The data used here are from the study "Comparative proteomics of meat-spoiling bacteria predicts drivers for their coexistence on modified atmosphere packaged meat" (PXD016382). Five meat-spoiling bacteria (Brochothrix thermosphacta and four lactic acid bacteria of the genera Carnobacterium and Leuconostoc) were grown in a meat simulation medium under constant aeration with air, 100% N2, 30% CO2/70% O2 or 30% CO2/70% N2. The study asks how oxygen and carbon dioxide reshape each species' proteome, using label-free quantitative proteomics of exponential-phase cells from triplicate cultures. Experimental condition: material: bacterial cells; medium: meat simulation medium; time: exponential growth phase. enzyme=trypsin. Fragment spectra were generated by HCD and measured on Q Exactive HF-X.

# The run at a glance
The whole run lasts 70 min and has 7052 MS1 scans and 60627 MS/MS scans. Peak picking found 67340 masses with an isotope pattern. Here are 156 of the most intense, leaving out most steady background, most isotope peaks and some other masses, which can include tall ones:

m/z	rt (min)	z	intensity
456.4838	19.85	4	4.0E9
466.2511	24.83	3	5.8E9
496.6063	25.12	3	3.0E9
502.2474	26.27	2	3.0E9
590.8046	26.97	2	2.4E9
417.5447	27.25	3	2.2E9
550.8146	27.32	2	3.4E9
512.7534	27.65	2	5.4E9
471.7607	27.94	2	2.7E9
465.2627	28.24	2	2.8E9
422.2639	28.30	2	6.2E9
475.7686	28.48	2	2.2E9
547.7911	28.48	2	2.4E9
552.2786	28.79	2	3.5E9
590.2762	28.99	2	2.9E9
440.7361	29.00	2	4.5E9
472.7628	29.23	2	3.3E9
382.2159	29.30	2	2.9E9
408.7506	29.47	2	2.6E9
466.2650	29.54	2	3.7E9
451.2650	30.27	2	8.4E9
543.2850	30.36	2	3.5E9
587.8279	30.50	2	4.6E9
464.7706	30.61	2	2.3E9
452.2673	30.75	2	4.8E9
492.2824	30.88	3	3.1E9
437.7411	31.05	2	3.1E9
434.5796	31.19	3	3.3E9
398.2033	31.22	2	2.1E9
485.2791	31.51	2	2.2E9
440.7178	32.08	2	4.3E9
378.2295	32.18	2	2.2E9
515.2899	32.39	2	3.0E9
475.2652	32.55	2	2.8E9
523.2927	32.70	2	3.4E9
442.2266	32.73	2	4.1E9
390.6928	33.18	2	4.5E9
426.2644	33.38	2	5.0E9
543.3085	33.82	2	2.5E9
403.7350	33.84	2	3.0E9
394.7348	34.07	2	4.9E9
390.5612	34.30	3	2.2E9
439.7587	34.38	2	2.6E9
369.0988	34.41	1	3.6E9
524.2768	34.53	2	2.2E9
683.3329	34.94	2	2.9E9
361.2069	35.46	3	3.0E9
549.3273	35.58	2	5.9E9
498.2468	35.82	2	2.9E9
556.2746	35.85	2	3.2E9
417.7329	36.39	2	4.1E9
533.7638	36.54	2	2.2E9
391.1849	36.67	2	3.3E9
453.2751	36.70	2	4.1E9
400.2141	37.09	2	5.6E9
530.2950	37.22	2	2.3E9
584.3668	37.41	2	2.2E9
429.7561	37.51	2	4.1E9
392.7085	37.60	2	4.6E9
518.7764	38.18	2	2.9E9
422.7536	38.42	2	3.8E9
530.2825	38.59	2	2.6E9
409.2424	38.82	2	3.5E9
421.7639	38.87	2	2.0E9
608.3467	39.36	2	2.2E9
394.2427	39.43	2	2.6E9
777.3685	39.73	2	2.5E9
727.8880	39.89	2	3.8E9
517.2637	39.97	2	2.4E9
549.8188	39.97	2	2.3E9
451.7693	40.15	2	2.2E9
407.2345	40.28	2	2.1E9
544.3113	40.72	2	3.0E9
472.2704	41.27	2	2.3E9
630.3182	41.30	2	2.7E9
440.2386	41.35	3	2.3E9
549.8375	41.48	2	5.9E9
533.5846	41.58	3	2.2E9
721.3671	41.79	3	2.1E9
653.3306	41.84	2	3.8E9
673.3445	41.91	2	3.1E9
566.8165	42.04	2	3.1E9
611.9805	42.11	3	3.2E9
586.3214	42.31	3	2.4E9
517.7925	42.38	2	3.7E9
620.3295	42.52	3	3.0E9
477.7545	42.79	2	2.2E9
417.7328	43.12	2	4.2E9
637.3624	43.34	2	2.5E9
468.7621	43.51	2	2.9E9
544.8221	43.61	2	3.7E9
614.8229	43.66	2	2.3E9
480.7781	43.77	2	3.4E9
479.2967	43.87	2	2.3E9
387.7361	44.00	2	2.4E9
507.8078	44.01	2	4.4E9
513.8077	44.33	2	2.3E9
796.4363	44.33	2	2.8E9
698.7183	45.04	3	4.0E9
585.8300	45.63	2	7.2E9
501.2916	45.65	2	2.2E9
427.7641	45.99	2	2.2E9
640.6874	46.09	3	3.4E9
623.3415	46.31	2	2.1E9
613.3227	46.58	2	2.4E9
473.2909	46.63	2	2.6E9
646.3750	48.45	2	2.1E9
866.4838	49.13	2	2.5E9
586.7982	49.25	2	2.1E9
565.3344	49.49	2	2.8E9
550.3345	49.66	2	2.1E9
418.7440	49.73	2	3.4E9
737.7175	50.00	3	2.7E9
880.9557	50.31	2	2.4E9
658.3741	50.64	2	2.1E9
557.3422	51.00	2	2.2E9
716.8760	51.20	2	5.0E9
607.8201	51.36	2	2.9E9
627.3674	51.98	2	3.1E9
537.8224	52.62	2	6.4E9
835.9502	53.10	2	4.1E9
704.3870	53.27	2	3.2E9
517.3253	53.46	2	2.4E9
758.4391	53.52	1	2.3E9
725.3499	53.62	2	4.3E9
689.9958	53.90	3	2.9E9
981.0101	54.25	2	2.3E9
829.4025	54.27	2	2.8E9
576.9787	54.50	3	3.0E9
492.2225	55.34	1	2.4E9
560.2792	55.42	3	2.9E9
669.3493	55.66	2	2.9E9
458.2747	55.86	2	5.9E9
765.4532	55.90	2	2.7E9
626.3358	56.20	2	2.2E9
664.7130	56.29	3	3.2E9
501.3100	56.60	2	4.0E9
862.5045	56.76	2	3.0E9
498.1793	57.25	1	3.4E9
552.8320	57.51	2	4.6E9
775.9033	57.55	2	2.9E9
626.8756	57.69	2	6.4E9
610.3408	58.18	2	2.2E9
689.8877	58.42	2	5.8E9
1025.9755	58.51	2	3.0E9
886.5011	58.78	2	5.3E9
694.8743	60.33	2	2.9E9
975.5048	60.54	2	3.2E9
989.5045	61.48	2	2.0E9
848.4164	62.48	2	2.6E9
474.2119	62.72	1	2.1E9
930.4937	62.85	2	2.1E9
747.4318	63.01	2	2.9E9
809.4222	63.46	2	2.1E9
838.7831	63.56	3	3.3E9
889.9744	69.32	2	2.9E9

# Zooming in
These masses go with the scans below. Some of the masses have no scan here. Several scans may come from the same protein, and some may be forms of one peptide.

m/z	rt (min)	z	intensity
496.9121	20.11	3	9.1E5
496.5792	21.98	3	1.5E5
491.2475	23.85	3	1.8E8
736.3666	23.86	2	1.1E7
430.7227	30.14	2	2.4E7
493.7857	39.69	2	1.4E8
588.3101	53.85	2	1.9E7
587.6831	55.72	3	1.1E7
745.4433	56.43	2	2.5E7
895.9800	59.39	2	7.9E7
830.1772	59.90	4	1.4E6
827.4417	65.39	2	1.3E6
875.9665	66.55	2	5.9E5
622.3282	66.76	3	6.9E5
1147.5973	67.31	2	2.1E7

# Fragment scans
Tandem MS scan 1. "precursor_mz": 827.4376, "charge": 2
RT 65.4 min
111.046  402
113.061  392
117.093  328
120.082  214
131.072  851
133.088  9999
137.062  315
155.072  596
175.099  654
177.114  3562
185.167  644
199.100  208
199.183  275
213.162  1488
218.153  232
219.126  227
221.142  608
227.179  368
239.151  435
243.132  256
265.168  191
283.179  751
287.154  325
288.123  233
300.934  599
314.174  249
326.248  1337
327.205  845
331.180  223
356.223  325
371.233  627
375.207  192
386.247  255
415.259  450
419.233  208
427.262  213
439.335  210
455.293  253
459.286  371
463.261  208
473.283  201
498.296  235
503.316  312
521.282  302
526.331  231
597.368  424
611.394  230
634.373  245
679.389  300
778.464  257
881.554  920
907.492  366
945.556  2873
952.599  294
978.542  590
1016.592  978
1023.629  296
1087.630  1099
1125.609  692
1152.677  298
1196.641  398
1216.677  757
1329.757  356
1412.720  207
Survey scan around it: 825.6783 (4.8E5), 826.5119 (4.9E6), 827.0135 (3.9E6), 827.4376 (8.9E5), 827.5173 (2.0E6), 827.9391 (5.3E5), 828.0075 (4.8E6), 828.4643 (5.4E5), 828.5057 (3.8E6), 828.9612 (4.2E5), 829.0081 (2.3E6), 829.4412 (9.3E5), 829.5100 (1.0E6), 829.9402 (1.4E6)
Peak annotations: 218.153 [y2 +AK], 679.389 [y6], 778.464 [y7 +V], 907.492 [y8 +E], 978.542 [y9 +A], 1125.609 [y10 +F], 1196.641 [y11 +A], 1412.720 [y13 +SE], 120.082 [imm(F)]
Rank 1: AGISEAFAEVANYLAK (0.90)

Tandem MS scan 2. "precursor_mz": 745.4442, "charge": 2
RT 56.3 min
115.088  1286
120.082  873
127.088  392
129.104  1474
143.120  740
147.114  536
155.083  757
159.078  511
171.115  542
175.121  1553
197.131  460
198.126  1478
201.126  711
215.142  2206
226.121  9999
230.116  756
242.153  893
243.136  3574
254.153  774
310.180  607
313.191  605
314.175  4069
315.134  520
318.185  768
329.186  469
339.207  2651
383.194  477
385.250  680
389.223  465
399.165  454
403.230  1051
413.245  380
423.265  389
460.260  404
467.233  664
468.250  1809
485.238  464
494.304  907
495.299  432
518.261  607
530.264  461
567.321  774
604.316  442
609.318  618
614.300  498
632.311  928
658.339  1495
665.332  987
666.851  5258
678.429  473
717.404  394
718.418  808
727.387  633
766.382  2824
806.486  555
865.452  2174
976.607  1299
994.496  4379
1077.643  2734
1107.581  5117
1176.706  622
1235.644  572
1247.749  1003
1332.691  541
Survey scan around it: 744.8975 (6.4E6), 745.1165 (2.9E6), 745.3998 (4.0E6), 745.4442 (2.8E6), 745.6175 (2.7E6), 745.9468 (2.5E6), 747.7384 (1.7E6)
Peak annotations: 147.114 [y1 +K], 310.180 [y2 +Y], 423.265 [y3 +L], 494.304 [y4 +A], 678.429 [y6 +AI], 806.486 [y7 +Q], 1077.643 [y10 +TGL], 1176.706 [y11 +V], 1247.749 [y12 +A], 243.136 [b2 +IE], 314.175 [b3 +A], 413.245 [b4 +V], 129.104 [y1-18], 215.142 [a2], 385.250 [a4], 313.191 [internal LQA], 329.186 [internal AVTG]
Rank 1: IEAVTGLQAIALYK (0.99)
Probably co-isolated: GVPQIEVTFDIDR, 2+, precursor 744.90. Ions: 175.121 [y1], 254.153 [b3], 495.299 [b5], 518.261 [y4], 665.332 [y5], 766.382 [y6], 865.452 [y7], 994.496 [y8], 1107.581 [y9], 1235.644 [y10], 1332.691 [y11]

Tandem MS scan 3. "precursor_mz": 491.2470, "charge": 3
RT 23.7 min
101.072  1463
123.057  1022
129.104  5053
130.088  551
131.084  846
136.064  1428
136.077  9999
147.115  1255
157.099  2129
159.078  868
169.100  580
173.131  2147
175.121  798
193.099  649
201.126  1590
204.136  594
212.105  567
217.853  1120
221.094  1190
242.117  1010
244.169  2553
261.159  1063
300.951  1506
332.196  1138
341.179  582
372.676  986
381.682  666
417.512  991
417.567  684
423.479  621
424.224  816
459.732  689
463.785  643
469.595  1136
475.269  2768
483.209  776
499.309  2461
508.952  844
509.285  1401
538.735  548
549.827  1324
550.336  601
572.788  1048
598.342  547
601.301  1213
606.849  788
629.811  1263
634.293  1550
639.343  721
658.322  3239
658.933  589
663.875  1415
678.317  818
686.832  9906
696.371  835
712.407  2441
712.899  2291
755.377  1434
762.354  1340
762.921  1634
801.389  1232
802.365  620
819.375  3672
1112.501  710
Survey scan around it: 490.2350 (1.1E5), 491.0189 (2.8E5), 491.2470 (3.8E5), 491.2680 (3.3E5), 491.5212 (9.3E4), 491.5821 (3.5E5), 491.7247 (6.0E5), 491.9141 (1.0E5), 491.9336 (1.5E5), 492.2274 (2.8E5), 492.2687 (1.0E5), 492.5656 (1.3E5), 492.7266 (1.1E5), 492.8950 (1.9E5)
Peak annotations: 147.115 [y1 +K], 204.136 [y2 +G], 261.159 [y3 +G], 131.084 [y3(2+)], 332.196 [y4 +A], 572.788 [y12(2+)], 601.301 [y13(2+) +G], 629.811 [y14(2+) +G], 658.322 [y15(2+) +G], 686.832 [y16(2+) +G], 157.099 [b2 +VG], 130.088 [y1-17], 678.317 [y16-17(2+)], 129.104 [a2], 101.072 [imm(Q)]
Rank 1: VGGGGGGRPDMAQAGGK (0.99)

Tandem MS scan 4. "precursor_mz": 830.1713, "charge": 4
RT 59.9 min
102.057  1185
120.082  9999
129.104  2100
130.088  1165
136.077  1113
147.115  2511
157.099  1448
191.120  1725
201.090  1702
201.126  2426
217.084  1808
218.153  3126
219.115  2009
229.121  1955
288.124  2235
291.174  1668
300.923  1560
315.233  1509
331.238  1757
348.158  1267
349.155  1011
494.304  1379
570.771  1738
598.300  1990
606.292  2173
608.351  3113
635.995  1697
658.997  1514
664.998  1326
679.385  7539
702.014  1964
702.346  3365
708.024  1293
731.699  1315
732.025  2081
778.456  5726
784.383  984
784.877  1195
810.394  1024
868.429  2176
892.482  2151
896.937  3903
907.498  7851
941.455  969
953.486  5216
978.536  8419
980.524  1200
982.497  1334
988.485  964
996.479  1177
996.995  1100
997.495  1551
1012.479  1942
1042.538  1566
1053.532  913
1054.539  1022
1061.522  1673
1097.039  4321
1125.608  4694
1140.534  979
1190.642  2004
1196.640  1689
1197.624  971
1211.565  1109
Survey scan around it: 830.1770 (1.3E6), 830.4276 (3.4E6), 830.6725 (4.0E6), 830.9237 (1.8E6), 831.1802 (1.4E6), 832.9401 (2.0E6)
Against scan 1, the neutral mass is about 1663.80 Da heavier. Recurring here: scan 1's y2, y6, y7, y8, y9, y10 and y11.
Peak annotations: 147.115 [y1 +K], 218.153 [y2 +A], 331.238 [y3 +L], 494.304 [y4 +Y], 608.351 [y5 +N], 679.385 [y6 +A], 778.456 [y7 +V], 907.498 [y8 +E], 978.536 [y9 +A], 1125.608 [y10 +F], 1196.640 [y11 +A], 1054.539 [y33(3+)], 157.099 [b2 +VG], 810.394 [b10], 1012.479 [b12 +MA], 1140.534 [b13 +Q], 570.771 [b13(2+)], 1211.565 [b14 +A], 606.292 [b14(2+)], 784.383 [b18(2+)], 868.429 [b20(2+) +PA], 896.937 [b21(2+) +G], 598.300 [b21(3+)], 953.486 [b22(2+) +I], 635.995 [b22(3+)], 996.995 [b23(2+) +S], 664.998 [b23(3+)], 1061.522 [b24(2+) +E], 708.024 [b24(3+)], 1097.039 [b25(2+) +A], 731.699 [b25(3+)], 996.479 [b32(3+)], 130.088 [y1-17], 201.126 [y2-17], 988.485 [b23-17(2+)], 129.104 [a2], 191.120 [internal AF-28], 201.090 [internal EA], 217.084 [internal SE], 219.115 [internal AF], 229.121 [internal EV], 288.124 [internal SEA], 348.158 [internal EAF], 349.155 [internal ANY], 102.057 [imm(E)], 120.082 [imm(F)], 136.077 [imm(Y)], 997.495 [b23(2+)+i]
Rank 1: VGGGGGGRPDMAQAGGKNPAGISEAFAEVANYLAK (0.99)

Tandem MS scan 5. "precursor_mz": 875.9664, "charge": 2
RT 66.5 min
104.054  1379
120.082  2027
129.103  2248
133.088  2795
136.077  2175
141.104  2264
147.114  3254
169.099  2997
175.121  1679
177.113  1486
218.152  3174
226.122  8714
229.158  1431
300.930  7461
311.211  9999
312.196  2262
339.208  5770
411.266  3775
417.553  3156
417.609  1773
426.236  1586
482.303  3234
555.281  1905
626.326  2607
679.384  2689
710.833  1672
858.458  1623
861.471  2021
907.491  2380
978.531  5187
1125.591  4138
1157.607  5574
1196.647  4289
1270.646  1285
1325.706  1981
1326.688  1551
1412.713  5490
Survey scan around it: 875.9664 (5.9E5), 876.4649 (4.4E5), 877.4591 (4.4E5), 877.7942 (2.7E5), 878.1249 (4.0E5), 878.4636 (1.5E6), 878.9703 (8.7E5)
Against scan 1, this peptide measures about 97.06 Da heavier. Recurring here: scan 1's y2, y6, y8, y9, y10, y11 and y13.
Peak annotations: 147.114 [y1 +K], 218.152 [y2 +A], 679.384 [y6], 907.491 [y8 +EV], 978.531 [y9 +A], 1125.591 [y10 +F], 1196.647 [y11 +A], 1325.706 [y12 +E], 1412.713 [y13 +S], 169.099 [b2 +PA], 226.122 [b3 +G], 339.208 [b4 +I], 426.236 [b5 +S], 555.281 [b6 +E], 626.326 [b7 +A], 129.103 [y1-18], 141.104 [a2], 311.211 [a4], 120.082 [imm(F)], 136.077 [imm(Y)]
Rank 1: PAGISEAFAEVANYLAK (0.99)

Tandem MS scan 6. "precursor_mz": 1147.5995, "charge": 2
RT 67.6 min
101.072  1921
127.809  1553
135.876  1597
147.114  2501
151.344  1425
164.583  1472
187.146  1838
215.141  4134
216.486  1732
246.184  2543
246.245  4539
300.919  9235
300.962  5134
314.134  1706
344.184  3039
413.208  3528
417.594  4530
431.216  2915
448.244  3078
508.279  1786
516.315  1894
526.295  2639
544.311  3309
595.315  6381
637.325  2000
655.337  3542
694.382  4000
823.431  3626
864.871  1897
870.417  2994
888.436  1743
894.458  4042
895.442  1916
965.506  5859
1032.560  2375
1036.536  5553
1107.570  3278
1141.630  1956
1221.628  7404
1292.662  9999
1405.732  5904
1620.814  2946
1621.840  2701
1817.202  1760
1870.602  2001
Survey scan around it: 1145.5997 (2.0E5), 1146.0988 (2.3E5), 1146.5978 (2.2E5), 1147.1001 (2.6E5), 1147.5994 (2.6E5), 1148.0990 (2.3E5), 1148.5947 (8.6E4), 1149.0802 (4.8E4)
Peak annotations: 147.114 [y1 +K], 246.184 [y2 +V], 448.244 [y4 +SD], 595.315 [y5 +F], 694.382 [y6 +V], 823.431 [y7 +E], 894.458 [y8 +A], 965.506 [y9 +A], 1036.536 [y10 +A], 1107.570 [y11 +A], 1221.628 [y12 +N], 1292.662 [y13 +A], 1405.732 [y14 +L], 1620.814 [y16 +SQ], 215.141 [b2 +TL], 344.184 [b3 +E], 431.216 [b4 +S], 544.311 [b5 +L], 888.436 [b8 +ESQ], 413.208 [b4-18], 526.295 [b5-18], 655.337 [b6-18], 870.417 [b8-18], 187.146 [a2], 101.072 [imm(Q)]
Rank 1: TLESLESQLANAAAAEVFSDVK via the M+1 peak (0.99)

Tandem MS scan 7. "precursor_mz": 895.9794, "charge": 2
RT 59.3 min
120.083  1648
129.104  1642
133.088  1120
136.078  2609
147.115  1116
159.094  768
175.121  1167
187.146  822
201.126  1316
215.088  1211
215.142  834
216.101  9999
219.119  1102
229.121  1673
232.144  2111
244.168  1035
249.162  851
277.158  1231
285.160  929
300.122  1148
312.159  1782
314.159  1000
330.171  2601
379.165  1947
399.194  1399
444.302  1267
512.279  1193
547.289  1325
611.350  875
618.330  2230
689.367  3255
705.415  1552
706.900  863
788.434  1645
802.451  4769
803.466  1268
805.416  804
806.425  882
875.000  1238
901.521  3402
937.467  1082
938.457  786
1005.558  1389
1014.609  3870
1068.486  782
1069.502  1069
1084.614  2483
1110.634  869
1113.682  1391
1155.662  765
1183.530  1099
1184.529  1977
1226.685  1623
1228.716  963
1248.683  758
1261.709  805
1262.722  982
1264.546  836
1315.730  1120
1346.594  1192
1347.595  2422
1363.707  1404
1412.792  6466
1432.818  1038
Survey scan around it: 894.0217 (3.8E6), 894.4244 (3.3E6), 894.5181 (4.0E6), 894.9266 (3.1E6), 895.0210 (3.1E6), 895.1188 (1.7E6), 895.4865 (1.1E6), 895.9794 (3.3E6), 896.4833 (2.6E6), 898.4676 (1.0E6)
Peak annotations: 175.121 [y1 +R], 232.144 [y2 +G], 547.289 [y5 +TVD], 618.330 [y6 +A], 689.367 [y7 +A], 802.451 [y8 +L], 901.521 [y9 +V], 1014.609 [y10 +L], 1113.682 [y11 +V], 1228.716 [y12 +D], 1315.730 [y13 +S], 1412.792 [y14 +P], 706.900 [y14(2+)], 788.434 [y15(2+) +Y], 216.101 [b2 +TN], 379.165 [b3 +Y], 201.126 [internal TV], 300.122 [internal PSD], 399.194 [internal PSDV], 512.279 [internal PSDVL], 611.350 [internal PSDVLV], 136.078 [imm(Y)]
Rank 1: TNYPSDVLVLAATVDGR (0.99)

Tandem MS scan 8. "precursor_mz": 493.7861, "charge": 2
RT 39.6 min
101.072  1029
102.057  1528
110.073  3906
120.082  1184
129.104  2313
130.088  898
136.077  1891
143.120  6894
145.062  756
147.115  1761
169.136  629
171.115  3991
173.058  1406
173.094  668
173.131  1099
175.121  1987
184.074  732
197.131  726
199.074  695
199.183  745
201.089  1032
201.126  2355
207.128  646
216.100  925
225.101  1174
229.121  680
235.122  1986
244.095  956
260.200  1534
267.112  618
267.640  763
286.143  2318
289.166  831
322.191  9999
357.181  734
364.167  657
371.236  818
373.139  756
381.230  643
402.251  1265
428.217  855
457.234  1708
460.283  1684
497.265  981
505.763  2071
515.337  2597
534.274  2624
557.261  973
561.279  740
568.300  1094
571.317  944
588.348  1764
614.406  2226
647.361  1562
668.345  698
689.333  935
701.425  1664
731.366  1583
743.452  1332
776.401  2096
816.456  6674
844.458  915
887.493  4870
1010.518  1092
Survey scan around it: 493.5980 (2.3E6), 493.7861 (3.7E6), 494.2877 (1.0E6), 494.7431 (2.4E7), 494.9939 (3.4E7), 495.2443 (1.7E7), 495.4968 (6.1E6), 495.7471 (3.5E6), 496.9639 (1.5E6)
Peak annotations: 147.115 [y1 +K], 260.200 [y2 +L], 460.283 [y4 +AE], 588.348 [y5 +Q], 701.425 [y6 +I], 816.456 [y7 +D], 887.493 [y8 +A], 171.115 [b2 +VA], 286.143 [b3 +D], 129.104 [y1-18], 130.088 [y1-17], 371.236 [y3-18], 571.317 [y5-17], 143.120 [a2], 357.181 [internal DIQ], 428.217 [internal ADIQ], 101.072 [imm(Q)], 102.057 [imm(E)]
Rank 1: VADIQAELK (0.99)

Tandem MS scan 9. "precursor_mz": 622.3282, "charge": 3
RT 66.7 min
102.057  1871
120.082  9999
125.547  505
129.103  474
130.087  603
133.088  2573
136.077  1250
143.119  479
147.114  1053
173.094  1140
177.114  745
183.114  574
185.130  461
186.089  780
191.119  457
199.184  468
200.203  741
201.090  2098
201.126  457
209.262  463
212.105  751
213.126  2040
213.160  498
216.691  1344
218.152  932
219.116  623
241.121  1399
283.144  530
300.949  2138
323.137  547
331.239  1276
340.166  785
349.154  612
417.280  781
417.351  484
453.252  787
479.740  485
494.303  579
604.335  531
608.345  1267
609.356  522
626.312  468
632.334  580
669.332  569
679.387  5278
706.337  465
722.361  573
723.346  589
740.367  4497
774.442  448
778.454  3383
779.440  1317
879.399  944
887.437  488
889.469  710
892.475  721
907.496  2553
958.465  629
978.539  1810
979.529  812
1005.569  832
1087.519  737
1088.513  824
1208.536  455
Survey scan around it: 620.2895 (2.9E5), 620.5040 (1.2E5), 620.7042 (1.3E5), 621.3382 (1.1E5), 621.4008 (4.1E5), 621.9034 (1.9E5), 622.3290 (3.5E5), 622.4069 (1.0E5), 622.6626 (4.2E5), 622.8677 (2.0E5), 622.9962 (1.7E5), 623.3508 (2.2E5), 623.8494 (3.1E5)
Compared with scan 5, this peptide measures about 114.04 Da heavier. The peaks in common include that scan's y1, y2, y6, y8 and y9. Moved by the same mass: scan 5's b2 to 283.144 (b3 here), b3 to 340.166 (b4 here), b4 to 453.252 (b5 here), b6 to 669.332 (b7 here), b7 to 740.367 (b8 here).
Peak annotations: 147.114 [y1 +K], 218.152 [y2 +A], 331.239 [y3 +L], 494.303 [y4 +Y], 608.345 [y5 +N], 679.387 [y6 +A], 778.454 [y7 +V], 907.496 [y8 +E], 978.539 [y9 +A], 212.105 [b2 +NP], 283.144 [b3 +A], 340.166 [b4 +G], 453.252 [b5 +I], 669.332 [b7 +SE], 740.367 [b8 +A], 887.437 [b9 +F], 958.465 [b10 +A], 1087.519 [b11 +E], 129.103 [y1-18], 130.087 [y1-17], 201.126 [y2-17], 323.137 [b4-17], 722.361 [b8-18], 723.346 [b8-17], 173.094 [internal EA-28], 185.130 [internal LA], 186.089 [internal AN], 191.119 [internal AF-28], 201.090 [internal EA], 219.116 [internal AF], 349.154 [internal ANY], 102.057 [imm(E)], 120.082 [imm(F)], 136.077 [imm(Y)], 1088.513 [b11+i]
Rank 1: NPAGISEAFAEVANYLAK (0.99)

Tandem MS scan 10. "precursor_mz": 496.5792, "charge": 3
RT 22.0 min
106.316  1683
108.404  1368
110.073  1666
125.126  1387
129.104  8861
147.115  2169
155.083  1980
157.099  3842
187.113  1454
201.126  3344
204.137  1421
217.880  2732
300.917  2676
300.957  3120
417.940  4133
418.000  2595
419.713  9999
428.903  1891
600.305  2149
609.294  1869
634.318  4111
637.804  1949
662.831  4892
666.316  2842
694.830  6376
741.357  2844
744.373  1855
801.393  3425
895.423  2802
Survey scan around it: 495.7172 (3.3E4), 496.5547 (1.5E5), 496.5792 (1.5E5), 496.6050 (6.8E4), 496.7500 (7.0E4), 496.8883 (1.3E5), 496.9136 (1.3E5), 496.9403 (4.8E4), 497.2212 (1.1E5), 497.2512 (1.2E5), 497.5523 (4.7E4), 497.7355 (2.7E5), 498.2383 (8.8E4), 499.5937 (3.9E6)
Peak annotations: 147.115 [y1 +K], 204.137 [y2 +G], 609.294 [y13(2+)], 637.804 [y14(2+) +G], 666.316 [y15(2+) +G], 694.830 [y16(2+) +G], 157.099 [b2 +VG], 187.113 [y2-17], 634.318 [y15-64(2+)], 662.831 [y16-64(2+)], 129.104 [a2]
Rank 1: VGGGGGGRPDM[Oxidation]AQAGGK (0.40)

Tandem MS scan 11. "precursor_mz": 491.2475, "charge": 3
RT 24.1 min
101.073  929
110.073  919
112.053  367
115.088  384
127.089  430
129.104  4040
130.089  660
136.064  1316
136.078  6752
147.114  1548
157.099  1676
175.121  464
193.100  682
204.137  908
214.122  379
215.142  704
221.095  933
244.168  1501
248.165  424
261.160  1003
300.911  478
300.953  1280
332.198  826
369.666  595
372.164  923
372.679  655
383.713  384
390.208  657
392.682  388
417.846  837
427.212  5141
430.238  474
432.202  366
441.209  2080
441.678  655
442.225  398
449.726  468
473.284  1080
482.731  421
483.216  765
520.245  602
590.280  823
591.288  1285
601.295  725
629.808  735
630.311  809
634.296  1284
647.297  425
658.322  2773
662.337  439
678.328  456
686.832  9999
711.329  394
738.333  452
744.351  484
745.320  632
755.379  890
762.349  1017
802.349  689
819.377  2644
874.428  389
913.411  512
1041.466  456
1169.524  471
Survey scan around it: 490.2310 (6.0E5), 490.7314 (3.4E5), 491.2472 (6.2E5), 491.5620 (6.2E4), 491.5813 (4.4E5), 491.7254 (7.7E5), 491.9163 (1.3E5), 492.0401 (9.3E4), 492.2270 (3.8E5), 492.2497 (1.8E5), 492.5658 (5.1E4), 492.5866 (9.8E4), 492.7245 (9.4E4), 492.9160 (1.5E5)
Same precursor as scan 3 and at about the same time. Recurring here: scan 3's y1, y2, y3, y4, y13(2+), y14(2+), y15(2+) and y16(2+).
Peak annotations: 147.114 [y1 +K], 204.137 [y2 +G], 261.160 [y3 +G], 332.198 [y4 +A], 662.337 [y7 +MAQ], 874.428 [y9 +PD], 601.295 [y13(2+)], 629.808 [y14(2+) +G], 658.322 [y15(2+) +G], 686.832 [y16(2+) +G], 157.099 [b2 +VG], 214.122 [b3 +G], 130.089 [y1-17], 129.104 [a2], 101.073 [imm(Q)], 630.311 [y14(2+)+i]
Rank 1: VGGGGGGRPDMAQAGGK (0.99)

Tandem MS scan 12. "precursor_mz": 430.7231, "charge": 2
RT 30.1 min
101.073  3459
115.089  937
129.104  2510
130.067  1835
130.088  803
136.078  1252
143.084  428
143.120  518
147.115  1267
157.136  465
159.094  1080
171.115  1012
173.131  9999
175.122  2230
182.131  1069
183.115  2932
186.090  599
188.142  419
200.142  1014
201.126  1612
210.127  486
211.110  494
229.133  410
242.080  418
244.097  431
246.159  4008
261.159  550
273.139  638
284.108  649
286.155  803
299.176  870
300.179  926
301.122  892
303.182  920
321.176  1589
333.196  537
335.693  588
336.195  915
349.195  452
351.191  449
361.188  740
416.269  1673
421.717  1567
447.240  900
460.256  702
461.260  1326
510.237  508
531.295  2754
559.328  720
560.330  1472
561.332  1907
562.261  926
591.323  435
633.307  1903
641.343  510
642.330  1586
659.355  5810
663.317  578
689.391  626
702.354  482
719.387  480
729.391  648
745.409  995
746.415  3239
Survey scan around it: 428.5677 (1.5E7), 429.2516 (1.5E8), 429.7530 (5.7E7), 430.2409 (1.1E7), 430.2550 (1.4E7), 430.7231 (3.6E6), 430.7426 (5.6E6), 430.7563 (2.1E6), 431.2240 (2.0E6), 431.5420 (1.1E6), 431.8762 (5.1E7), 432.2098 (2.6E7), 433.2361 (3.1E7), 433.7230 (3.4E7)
Peak annotations: 147.115 [y1 +K], 333.196 [y2 +W], 447.240 [y3 +N], 633.307 [y5 +AD], 299.176 [b3 +QVA], 129.104 [y1-18], 130.088 [y1-17], 210.127 [b2-18], 211.110 [b2-17], 510.237 [b5-18], 101.073 [a1], 200.142 [a2], 421.717 [precursor-18(2+)], 159.094 [imm(W)]
Rank 1: QVADNWK (0.99)

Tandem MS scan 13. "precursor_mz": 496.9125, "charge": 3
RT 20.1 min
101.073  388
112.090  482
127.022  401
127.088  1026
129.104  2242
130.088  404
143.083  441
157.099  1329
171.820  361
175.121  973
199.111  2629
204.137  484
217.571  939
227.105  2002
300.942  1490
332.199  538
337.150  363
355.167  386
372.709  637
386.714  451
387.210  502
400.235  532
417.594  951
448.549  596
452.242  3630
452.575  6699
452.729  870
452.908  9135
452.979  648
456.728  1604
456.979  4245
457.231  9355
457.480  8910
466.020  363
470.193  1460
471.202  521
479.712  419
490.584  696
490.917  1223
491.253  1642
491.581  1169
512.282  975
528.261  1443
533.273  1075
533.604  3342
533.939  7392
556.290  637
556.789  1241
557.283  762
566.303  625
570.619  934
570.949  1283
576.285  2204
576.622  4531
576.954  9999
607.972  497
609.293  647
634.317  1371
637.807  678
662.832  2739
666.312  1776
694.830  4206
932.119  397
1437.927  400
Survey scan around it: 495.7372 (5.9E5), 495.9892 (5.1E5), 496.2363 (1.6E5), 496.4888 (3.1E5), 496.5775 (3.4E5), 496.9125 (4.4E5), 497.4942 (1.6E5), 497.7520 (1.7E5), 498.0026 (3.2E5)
Peak annotations: 204.137 [y2 +GK], 332.199 [y4 +AG], 609.293 [y13(2+)], 637.807 [y14(2+) +G], 666.312 [y15(2+) +G], 694.830 [y16(2+) +G], 157.099 [b2 +VG], 130.088 [y1-17], 634.317 [y15-64(2+)], 662.832 [y16-64(2+)], 129.104 [a2], 490.584 [precursor-18(3+)], 101.073 [imm(Q)], 112.090 [imm(R-17)], 490.917 [precursor-18(3+)+i], 491.253 [precursor-18(3+)+2i]
Rank 1: VGGGGGGRPDM[Oxidation]AQAGGK via the M+1 peak (0.90)

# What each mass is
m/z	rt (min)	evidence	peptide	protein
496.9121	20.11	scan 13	VGGGGGGRPDM[Oxidation]AQAGGK via the M+1 peak	alaS
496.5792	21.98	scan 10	VGGGGGGRPDM[Oxidation]AQAGGK (only a guess)	alaS, if the peptide is right
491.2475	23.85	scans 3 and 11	VGGGGGGRPDMAQAGGK	alaS
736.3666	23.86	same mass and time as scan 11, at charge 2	VGGGGGGRPDMAQAGGK	alaS
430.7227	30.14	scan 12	QVADNWK	alaS
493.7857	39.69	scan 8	VADIQAELK	alaS
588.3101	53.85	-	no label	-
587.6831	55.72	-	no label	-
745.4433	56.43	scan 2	IEAVTGLQAIALYK	alaS
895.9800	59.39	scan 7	TNYPSDVLVLAATVDGR	alaS
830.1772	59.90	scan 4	VGGGGGGRPDMAQAGGKNPAGISEAFAEVANYLAK	alaS
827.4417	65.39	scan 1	AGISEAFAEVANYLAK	alaS
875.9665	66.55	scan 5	PAGISEAFAEVANYLAK	alaS
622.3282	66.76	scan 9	NPAGISEAFAEVANYLAK	alaS
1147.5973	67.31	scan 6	TLESLESQLANAAAAEVFSDVK via the M+1 peak	alaS

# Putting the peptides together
- Scans 1, 2, 3, 4, 5, 6, 7, 8, 9, 11, 12 and 13: 10 peptides of Alanine--tRNA ligase (alaS, A0AB35G0M1). These scans cover residues 712-725, 750-758, 763-784, 806-829 and 858-892 of its 893 residues. Scan 10 may belong here too.